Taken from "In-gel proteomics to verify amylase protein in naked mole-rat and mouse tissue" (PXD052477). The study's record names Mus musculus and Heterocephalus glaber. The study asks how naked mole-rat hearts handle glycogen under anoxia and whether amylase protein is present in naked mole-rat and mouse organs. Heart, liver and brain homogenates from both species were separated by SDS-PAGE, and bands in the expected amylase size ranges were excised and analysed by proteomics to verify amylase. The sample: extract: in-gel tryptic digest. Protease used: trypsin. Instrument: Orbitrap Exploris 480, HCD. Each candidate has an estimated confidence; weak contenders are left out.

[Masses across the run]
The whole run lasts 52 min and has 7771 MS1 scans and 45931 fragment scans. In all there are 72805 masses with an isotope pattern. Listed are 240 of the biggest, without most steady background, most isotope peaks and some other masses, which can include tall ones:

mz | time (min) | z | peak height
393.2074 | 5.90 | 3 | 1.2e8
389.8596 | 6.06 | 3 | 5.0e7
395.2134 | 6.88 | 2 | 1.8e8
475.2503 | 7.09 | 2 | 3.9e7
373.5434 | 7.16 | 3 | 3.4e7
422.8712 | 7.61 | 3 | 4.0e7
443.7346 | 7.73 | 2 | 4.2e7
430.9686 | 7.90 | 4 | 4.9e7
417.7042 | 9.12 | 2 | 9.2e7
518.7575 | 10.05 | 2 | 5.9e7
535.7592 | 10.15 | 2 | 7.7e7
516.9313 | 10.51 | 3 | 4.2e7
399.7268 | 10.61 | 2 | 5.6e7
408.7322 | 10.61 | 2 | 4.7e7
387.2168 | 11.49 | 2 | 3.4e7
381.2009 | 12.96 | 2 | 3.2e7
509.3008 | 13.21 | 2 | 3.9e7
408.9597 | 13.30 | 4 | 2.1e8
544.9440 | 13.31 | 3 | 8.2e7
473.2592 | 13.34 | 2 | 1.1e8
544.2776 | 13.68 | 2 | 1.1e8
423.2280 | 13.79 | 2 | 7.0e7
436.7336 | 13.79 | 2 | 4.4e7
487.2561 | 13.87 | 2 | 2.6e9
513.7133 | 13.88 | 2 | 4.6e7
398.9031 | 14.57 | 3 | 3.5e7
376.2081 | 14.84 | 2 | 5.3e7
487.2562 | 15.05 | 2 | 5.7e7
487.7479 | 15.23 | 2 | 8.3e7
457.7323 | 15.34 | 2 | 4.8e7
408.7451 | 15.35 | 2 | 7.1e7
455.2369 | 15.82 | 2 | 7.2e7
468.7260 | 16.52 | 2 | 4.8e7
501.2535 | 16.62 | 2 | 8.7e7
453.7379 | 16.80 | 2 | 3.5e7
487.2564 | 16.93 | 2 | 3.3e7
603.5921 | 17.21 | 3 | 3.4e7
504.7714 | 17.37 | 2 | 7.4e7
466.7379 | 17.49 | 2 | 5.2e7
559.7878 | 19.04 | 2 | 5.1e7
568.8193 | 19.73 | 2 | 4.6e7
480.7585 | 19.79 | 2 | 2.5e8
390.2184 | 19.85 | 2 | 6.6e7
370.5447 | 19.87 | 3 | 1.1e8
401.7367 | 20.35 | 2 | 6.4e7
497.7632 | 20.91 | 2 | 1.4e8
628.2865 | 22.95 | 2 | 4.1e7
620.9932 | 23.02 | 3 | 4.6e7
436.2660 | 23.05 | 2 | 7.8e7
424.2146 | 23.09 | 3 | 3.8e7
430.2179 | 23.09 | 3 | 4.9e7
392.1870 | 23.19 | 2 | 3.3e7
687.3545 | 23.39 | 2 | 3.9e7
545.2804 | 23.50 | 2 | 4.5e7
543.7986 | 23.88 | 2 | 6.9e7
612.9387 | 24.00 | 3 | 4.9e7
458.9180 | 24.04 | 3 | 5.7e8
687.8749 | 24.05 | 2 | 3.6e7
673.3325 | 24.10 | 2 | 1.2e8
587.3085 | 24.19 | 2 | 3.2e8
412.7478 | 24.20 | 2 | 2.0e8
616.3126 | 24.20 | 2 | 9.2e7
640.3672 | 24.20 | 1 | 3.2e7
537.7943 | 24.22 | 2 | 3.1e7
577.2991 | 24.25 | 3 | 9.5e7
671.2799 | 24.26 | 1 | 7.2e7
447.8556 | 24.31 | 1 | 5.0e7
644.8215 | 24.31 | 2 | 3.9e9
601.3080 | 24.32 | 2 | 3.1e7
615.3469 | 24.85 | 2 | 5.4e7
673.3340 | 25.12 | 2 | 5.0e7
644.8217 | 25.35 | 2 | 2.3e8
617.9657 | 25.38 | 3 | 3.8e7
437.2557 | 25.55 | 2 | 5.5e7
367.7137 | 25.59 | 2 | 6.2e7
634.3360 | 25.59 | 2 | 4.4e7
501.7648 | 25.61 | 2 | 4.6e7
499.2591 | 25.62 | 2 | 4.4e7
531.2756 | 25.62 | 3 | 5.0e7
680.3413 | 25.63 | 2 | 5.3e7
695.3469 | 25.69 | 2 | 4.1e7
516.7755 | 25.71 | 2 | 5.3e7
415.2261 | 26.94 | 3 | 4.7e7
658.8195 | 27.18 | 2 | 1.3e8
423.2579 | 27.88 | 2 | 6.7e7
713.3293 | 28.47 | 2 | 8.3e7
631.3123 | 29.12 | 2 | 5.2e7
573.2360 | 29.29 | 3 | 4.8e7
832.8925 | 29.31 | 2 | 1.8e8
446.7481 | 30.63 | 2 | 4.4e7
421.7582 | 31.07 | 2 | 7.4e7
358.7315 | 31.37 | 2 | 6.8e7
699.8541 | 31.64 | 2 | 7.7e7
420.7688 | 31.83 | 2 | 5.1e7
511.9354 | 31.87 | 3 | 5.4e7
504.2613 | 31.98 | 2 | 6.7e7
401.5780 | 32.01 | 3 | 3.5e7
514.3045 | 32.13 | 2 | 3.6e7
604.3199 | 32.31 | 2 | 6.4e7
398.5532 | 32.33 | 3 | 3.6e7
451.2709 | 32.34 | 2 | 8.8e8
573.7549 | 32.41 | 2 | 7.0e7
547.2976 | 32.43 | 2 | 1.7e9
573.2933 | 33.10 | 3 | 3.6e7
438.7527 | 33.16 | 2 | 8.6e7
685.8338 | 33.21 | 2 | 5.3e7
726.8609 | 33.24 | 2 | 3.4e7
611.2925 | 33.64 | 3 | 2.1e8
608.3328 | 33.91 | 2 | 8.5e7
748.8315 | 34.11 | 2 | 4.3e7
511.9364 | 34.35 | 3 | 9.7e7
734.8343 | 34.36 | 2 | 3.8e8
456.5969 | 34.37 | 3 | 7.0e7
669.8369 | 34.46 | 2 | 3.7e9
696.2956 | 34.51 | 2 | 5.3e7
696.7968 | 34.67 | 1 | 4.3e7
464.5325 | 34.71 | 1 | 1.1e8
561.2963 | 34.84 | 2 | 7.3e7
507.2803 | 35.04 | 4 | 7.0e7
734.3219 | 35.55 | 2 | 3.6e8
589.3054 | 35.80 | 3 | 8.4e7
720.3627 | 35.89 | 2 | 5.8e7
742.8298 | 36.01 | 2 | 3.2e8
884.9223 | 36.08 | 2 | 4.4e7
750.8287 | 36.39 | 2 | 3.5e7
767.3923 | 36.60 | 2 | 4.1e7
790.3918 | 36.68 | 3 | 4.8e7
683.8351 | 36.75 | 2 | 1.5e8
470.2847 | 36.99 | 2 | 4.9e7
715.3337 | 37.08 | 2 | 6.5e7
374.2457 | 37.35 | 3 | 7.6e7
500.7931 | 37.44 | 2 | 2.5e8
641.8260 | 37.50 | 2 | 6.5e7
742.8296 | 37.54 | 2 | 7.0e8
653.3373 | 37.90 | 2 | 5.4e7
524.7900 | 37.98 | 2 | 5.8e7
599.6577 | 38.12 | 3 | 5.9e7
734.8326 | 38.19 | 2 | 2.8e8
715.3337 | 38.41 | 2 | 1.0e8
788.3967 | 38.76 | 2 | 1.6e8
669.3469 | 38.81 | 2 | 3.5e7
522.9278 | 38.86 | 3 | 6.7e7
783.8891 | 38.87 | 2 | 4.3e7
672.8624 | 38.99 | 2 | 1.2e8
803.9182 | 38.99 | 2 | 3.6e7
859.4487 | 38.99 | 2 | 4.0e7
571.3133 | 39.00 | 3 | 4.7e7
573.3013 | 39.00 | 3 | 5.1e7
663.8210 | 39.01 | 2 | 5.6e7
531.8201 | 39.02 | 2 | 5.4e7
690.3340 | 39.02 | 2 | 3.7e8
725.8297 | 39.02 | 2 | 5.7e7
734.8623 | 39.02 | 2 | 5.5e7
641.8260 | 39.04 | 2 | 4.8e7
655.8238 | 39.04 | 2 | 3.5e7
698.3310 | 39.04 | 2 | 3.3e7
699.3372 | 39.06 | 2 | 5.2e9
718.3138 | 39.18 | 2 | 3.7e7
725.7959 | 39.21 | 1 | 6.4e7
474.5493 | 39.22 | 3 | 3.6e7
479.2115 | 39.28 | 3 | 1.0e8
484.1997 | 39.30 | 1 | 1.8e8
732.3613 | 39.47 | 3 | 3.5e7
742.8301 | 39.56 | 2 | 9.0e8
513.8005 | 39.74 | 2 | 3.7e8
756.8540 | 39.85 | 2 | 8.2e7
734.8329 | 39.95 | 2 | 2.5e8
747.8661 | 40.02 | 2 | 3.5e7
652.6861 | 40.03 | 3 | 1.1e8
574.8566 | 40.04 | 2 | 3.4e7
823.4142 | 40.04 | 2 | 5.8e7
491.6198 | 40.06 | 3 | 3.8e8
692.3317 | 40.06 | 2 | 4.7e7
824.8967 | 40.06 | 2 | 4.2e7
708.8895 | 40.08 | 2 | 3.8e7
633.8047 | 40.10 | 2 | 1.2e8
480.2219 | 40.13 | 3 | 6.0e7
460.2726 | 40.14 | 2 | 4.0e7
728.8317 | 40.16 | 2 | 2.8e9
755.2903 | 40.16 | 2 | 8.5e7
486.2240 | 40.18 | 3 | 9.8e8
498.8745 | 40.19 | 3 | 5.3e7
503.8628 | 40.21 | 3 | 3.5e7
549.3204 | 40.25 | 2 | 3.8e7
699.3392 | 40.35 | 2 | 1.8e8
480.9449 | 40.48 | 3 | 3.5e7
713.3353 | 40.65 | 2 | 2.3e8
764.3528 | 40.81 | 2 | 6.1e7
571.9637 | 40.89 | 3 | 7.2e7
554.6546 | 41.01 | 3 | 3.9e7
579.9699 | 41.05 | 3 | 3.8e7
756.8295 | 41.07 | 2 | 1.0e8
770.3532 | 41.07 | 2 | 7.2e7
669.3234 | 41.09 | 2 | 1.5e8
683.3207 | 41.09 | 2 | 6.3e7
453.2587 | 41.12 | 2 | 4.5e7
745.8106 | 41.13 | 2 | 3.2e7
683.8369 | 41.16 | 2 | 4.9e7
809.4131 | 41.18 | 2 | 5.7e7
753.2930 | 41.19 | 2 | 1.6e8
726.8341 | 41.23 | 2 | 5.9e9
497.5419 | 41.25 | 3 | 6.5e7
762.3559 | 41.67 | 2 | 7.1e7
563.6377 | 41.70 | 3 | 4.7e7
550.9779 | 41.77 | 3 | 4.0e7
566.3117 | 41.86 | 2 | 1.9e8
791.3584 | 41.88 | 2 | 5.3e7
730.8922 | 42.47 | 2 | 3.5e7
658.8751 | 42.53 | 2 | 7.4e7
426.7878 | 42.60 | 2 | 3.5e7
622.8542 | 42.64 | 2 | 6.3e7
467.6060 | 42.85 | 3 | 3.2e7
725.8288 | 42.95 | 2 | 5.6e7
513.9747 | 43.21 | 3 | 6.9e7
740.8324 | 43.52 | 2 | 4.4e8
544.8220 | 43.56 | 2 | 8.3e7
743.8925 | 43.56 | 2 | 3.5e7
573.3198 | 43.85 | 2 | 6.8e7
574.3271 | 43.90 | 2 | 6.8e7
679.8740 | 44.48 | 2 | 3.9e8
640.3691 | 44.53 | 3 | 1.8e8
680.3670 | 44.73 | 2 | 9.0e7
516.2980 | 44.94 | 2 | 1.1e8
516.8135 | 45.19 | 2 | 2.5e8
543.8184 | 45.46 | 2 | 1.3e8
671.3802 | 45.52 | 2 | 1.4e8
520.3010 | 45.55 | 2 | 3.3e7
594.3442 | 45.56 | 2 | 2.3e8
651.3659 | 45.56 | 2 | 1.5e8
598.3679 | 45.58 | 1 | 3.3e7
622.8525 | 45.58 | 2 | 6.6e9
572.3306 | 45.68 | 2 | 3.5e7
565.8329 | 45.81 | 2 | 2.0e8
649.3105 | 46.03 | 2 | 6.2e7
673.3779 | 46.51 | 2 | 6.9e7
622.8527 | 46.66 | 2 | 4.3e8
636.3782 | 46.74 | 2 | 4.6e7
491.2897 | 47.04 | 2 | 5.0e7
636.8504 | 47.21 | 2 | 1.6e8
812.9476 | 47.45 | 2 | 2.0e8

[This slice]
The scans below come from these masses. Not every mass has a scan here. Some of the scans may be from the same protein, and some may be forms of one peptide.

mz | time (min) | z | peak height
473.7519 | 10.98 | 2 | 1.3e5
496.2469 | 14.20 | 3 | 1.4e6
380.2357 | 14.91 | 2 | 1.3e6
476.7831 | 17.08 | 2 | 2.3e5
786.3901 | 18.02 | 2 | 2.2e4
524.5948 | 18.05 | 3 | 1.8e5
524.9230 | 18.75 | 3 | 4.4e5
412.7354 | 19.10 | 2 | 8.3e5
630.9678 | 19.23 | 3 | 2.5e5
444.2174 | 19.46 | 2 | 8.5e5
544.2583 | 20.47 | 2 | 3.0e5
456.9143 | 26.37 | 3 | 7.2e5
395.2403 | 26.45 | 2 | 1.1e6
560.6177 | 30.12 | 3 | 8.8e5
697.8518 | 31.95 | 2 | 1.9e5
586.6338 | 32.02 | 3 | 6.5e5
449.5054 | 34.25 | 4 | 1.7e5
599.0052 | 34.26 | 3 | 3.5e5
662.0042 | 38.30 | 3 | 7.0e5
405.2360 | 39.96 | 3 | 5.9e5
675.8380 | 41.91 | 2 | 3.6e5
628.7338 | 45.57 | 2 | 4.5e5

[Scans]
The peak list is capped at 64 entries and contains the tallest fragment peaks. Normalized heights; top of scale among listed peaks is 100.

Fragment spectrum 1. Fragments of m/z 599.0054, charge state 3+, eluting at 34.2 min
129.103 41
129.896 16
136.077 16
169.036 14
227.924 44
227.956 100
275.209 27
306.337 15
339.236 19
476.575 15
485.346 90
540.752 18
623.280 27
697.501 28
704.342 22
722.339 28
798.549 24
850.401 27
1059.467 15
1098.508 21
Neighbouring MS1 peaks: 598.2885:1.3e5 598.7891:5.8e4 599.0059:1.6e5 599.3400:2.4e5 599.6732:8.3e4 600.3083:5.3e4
Peak identities:
mz,ion
275.209,y2 +KK
485.346,y4 +PI
697.501,y6 +VL
798.549,y7 +T
1098.508,b10
129.103,y1-H2O
623.280,b6-H2O
540.752,b10-H2O^2
Call: ESSIHSVQETVLPIKK
Confidence: highly likely, 90%

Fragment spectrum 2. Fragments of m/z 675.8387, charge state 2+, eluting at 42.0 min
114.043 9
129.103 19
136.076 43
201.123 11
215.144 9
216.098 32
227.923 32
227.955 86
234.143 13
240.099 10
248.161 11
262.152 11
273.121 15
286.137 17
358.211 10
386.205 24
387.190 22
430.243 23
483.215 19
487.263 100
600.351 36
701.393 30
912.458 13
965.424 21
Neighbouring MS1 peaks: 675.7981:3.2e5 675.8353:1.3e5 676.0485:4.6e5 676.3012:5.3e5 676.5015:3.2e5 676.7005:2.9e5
Peak identities: none made
Call: not identified

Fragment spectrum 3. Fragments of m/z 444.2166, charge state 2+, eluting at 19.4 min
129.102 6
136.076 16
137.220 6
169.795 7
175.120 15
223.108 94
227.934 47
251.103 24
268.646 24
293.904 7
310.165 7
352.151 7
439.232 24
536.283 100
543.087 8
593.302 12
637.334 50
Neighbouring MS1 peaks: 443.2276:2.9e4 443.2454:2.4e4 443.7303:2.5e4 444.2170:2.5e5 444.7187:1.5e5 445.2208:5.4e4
Peak identities:
mz,ion
175.120,y1 +R
439.232,y3 +YT
536.283,y4 +P
268.646,y4^2
637.334,y5 +T
251.103,b2 +SY
352.151,b3 +T
310.165,y5-H2O^2
223.108,a2
136.076,imm. Y
Call: SYTPYTR
Confidence: highly likely, 95%

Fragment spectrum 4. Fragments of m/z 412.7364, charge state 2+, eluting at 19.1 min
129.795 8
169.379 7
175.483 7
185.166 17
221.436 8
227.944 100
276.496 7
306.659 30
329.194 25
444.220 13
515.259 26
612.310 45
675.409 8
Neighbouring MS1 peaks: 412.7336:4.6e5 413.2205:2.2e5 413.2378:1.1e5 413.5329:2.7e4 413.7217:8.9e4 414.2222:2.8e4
Peak identities:
mz,ion
329.194,y3 +GPR
444.220,y4 +D
515.259,y5 +A
612.310,y6 +P
306.659,y6^2
185.166,a2
Call: VLPADGPR
Confidence: almost certain, 99%

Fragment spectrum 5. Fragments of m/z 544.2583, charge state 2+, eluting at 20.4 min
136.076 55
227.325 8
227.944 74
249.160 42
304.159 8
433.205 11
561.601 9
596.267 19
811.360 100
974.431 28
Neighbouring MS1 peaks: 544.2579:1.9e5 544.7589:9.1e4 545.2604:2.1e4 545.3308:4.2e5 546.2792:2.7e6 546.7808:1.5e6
Peak identities:
mz,ion
304.159,y2 +ER
433.205,y3 +E
596.267,y4 +Y
811.360,y6 +SQ
974.431,y7 +Y
249.160,a2
136.076,imm. Y
Call: LYSQYEER
Confidence: almost certain, 99%

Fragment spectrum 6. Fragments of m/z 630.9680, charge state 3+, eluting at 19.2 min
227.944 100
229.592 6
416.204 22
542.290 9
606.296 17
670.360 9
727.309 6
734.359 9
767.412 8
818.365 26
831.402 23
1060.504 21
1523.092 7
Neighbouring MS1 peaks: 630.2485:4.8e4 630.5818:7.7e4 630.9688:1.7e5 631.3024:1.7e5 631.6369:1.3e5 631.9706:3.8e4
Peak identities:
mz,ion
606.296,y6
734.359,y8 +GA
831.402,y9 +P
416.204,y9^2
818.365,b7
1060.504,b9 +LE
767.412,y9-CH4SO
Call: TTTRDQDLEPGAPSM[+15.9949]GAK
Confidence: about even, 60%
Lower-ranked matches: something else - about even, 40%

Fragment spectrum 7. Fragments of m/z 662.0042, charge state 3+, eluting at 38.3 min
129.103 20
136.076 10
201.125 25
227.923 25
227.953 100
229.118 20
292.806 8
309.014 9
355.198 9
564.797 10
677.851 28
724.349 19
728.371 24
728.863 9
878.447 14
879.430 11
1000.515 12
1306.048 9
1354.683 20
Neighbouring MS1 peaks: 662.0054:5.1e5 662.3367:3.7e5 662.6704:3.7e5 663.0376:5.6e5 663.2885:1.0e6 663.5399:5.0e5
Peak identities:
mz,ion
724.349,y6
1000.515,y8 +YL
564.797,y9^2 +K
1354.683,y11 +PE
677.851,y11^2
728.371,y12^2 +T
878.447,y15^2 +NSV
229.118,b2 +VE
129.103,y1-H2O
201.125,a2
355.198,internal PEK
136.076,imm. Y
Call: VENSVTPEKYLGEEYVK
Confidence: highly likely, 90%

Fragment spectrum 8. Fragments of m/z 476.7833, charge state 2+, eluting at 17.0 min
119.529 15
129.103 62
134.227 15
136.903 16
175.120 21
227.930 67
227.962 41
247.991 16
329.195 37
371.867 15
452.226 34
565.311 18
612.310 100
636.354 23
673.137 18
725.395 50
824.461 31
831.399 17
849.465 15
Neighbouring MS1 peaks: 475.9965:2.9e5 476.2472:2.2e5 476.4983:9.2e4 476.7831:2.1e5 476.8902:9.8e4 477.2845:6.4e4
Peak identities:
mz,ion
175.120,y1 +R
329.195,y3 +GP
612.310,y6 +PAD
725.395,y7 +L
824.461,y8 +V
Call: KVLPADGPR
Confidence: almost certain, 99%

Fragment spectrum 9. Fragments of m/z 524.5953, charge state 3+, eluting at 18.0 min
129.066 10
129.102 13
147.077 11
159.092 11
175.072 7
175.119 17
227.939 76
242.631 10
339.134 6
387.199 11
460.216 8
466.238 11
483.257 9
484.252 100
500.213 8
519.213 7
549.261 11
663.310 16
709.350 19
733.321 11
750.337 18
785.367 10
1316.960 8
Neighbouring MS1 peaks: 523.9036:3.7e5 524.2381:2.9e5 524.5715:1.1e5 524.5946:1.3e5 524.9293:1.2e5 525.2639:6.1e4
Peak identities:
mz,ion
175.119,y1 +R
549.261,y5
663.310,y6 +N
750.337,y7 +S
483.257,b4
709.350,b6 +PE
Call: KEQPPELSNGESTR
Confidence: highly likely, 90%

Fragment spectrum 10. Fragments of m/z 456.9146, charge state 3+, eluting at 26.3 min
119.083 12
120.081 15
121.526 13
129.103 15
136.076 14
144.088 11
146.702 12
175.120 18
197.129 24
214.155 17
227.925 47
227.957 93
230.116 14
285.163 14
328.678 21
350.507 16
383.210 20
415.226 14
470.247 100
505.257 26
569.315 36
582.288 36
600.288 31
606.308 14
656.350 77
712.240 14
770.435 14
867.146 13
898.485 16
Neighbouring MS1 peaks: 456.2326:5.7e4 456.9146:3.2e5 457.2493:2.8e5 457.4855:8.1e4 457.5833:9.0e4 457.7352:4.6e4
Peak identities:
mz,ion
175.120,y1 +R
383.210,y3 +HA
470.247,y4 +S
569.315,y5 +V
285.163,y5^2
656.350,y6 +S
328.678,y6^2
898.485,y8 +EL
600.288,b5
505.257,y9-NH3^2
582.288,b5-H2O
214.155,a2
230.116,internal TQ
Call: QLTQELSVSHAR
Confidence: almost certain, 99%

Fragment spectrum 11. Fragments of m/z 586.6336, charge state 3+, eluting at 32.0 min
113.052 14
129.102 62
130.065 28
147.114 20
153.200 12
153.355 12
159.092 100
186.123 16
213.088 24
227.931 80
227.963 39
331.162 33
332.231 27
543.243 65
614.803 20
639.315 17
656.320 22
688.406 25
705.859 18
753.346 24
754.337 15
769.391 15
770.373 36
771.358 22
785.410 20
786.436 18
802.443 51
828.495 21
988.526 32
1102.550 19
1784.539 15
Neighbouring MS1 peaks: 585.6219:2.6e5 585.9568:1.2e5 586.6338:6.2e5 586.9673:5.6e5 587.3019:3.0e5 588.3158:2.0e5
Peak identities:
mz,ion
147.114,y1 +K
332.231,y3 +GK
688.406,y6 +NLE
802.443,y7 +N
988.526,y8 +W
331.162,b3 +KSD
543.243,b5 +PD
770.373,b7 +IN
129.102,y1-H2O
785.410,y7-NH3
705.859,y12-NH3^2
753.346,b7-NH3
186.123,internal GK
213.088,internal DP
159.092,imm. W
Call: KSDPDINWNNLEGKK
Confidence: almost certain, 99%

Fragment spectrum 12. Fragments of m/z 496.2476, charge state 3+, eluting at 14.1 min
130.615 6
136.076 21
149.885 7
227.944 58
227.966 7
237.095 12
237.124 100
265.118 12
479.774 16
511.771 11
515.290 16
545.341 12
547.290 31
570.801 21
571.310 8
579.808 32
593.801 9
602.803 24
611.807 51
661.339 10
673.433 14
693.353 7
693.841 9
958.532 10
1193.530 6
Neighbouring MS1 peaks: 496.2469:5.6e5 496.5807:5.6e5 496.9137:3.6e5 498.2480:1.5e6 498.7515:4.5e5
Peak identities:
mz,ion
545.341,y4
673.433,y5 +K
511.771,y8^2 +SM[+15.9949]D
547.290,y9^2 +A
611.807,y10^2 +E
693.353,y11^2 +Y
265.118,b2 +TY
958.532,y8-CH4SO
515.290,y9-CH4SO^2
579.808,y10-CH4SO^2
602.803,y10-H2O^2
661.339,y11-CH4SO^2
237.124,a2
136.076,imm. Y
Call: TYEASM[+15.9949]DKLREK
Confidence: almost certain, 99%

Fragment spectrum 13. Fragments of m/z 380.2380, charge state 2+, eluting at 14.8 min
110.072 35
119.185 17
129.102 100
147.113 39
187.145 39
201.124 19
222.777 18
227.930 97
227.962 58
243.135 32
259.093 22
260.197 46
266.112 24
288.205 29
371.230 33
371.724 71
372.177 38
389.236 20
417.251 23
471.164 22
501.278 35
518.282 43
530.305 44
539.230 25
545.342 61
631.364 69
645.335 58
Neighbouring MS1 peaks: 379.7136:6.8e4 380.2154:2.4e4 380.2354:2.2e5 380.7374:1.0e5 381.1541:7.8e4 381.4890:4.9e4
Peak identities: none made
Call: not identified

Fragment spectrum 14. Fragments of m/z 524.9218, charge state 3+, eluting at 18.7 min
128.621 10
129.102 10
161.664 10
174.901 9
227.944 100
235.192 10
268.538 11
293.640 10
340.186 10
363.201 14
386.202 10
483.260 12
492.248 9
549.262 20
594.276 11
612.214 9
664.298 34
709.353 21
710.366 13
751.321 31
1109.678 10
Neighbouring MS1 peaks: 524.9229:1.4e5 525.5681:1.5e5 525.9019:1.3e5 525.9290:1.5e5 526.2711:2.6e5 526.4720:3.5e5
Relative to scan 9, the neutral mass is about 0.98 Da heavier. Shared peaks include scan 9's b4, b6 and y5. Shifted by that mass: that scan's y6 to 664.298, y7 to 751.321.
Peak identities:
mz,ion
363.201,y3 +STR
492.248,y4 +E
549.262,y5 +G
664.298,y6 +N[+0.9840]
751.321,y7 +S
594.276,y11^2
386.202,b3 +KEQ
483.260,b4 +P
709.353,b6 +PE
340.186,internal PEL
Call: KEQPPELSN[+0.9840]GESTR
Confidence: almost certain, 99%

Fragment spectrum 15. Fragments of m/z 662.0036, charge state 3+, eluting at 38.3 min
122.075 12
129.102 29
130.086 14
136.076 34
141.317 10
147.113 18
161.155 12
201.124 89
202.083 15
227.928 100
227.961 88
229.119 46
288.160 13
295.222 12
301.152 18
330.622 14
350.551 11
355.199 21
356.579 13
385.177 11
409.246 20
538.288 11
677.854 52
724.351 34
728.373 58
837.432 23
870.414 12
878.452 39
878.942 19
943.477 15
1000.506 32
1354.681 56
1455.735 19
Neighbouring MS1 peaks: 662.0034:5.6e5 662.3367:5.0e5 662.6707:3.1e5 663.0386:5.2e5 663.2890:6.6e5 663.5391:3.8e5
The same precursor as scan 7 and at about the same time. The peaks in common include scan 7's b2, y6, y8, y11, y11^2, y12^2 and y15^2.
Peak identities:
mz,ion
147.113,y1 +K
409.246,y3 +YV
538.288,y4 +E
724.351,y6 +GE
837.432,y7 +L
1000.506,y8 +Y
1354.681,y11 +PEK
677.854,y11^2
1455.735,y12 +T
728.373,y12^2
878.452,y15^2 +NSV
229.119,b2 +VE
129.102,y1-H2O
130.086,y1-NH3
201.124,a2
202.083,internal NS
301.152,internal NSV
355.199,internal PEK
136.076,imm. Y
Call: VENSVTPEKYLGEEYVK
Confidence: almost certain, 99%

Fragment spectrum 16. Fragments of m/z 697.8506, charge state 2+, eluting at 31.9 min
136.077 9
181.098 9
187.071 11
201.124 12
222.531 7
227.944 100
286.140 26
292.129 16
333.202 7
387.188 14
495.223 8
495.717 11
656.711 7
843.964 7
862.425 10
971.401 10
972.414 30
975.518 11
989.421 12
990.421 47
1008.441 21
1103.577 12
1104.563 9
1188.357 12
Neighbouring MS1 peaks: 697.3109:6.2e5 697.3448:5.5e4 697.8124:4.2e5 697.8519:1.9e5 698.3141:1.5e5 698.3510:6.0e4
Peak identities:
mz,ion
862.425,y8
975.518,y9 +L
1103.577,y10 +Q
292.129,b2 +YQ
136.077,imm. Y
Call: YQQLEEASASLR
Confidence: more likely than not, 80%
Lower-ranked matches: something else - less likely, 20%

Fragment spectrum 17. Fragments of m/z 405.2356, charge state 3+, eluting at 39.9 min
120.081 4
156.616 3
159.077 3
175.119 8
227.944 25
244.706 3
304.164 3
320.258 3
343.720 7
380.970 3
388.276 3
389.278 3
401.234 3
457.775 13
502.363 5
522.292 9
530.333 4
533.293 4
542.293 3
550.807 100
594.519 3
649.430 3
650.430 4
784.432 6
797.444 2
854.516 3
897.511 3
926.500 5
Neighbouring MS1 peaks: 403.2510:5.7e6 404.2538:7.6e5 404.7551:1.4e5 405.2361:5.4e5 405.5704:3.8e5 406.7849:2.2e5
Peak identities:
mz,ion
175.119,y1 +R
304.164,y2 +E
530.333,y4 +LI
343.720,y5^2 +R
401.234,y6^2 +D
457.775,y7^2 +L
522.292,y8^2 +E
550.807,y9^2 +G
797.444,b7
784.432,y6-NH3
897.511,y7-NH3
542.293,y9-NH3^2
Call: IGELDRLIER
Confidence: almost certain, 99%

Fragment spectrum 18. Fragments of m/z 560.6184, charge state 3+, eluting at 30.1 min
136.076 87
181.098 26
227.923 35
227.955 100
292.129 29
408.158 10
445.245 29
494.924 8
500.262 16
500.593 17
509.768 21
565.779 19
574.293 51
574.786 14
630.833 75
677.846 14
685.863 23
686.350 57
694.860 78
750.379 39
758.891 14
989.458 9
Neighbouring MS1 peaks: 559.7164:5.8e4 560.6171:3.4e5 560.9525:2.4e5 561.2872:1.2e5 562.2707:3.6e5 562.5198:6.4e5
Peak identities:
mz,ion
445.245,y8^2
509.768,y9^2 +E
574.293,y10^2 +E
630.833,y11^2 +L
694.860,y12^2 +Q
758.891,y13^2 +Q
292.129,b2 +YQ
565.779,y10-NH3^2
685.863,y12-H2O^2
686.350,y12-NH3^2
750.379,y13-NH3^2
136.076,imm. Y
Call: YQQLEEASASLRER
Confidence: highly likely, 90%

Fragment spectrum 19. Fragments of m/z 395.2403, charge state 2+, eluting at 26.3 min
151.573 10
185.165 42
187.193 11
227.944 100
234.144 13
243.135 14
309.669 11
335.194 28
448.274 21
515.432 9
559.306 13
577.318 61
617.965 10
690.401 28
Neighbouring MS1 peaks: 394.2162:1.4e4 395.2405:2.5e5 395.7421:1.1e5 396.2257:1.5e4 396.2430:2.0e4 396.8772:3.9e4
Peak identities:
mz,ion
234.144,y2 +SK
335.194,y3 +T
448.274,y4 +L
577.318,y5 +E
690.401,y6 +L
559.306,y5-H2O
185.165,a2
243.135,internal LE
Call: VLELTSK
Confidence: almost certain, 99%

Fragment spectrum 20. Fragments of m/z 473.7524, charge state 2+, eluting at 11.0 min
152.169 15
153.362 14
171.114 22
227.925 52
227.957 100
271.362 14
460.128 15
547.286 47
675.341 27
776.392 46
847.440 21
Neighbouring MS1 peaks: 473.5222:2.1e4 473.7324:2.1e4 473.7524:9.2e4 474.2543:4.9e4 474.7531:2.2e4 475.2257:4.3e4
Peak identities:
mz,ion
547.286,y5
675.341,y6 +Q
776.392,y7 +T
847.440,y8 +A
171.114,b2 +VA
Call: VATQGDTVR
Confidence: almost certain, 99%

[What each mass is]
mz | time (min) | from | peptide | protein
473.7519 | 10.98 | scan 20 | VATQGDTVR | Eprs
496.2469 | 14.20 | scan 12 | TYEASM[+15.9949]DKLREK | MYZAP
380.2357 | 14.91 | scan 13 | not assigned | -
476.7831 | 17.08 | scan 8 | KVLPADGPR | Serotransferrin (G5BQA9)
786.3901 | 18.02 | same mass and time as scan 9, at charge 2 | KEQPPELSNGESTR | MYZAP
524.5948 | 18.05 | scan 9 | KEQPPELSNGESTR | MYZAP
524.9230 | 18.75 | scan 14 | KEQPPELSN[+0.9840]GESTR | MYZAP
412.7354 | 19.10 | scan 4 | VLPADGPR | Serotransferrin (G5BQA9)
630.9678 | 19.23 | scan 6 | TTTRDQDLEPGAPSM[+15.9949]GAK (uncertain) | Eprs, if the peptide is right
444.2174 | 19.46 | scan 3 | SYTPYTR | MYZAP
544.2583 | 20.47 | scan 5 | LYSQYEER | MYZAP
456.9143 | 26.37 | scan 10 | QLTQELSVSHAR | MYZAP
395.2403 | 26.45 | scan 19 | VLELTSK | MYZAP
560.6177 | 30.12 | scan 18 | YQQLEEASASLRER | MYZAP
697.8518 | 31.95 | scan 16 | YQQLEEASASLR (uncertain) | MYZAP, if the peptide is right
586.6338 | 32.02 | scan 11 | KSDPDINWNNLEGKK | Serotransferrin (G5BQA9)
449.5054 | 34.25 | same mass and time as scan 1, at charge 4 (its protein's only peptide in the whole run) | ESSIHSVQETVLPIKK | Mecp2 (rests on one peptide)
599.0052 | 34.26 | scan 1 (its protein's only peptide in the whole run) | ESSIHSVQETVLPIKK | Mecp2 (rests on one peptide)
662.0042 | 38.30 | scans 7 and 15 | VENSVTPEKYLGEEYVK | Serotransferrin (G5BQA9)
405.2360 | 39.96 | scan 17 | IGELDRLIER | MYZAP
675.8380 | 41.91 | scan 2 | not assigned | -
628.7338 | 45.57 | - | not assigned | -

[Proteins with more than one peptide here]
- Scans 3, 5, 9, 10, 12, 14, 17, 18 and 19: 8 peptides of Myocardial zonula adherens protein isoform X1 (MYZAP, A0A0N8EUI6, Heterocephalus glaber). These scans cover residues 52-65, 131-142, 198-209, 245-252, 299-308, 339-352 and 449-462 of its 466 residues. Scan 16 may belong here too.
- Scans 4, 7, 8, 11 and 15: 4 peptides of Serotransferrin (LOC101719398, G5BQA9, Heterocephalus glaber). These scans cover residues 47-55, 452-466 and 657-673 of its 695 residues.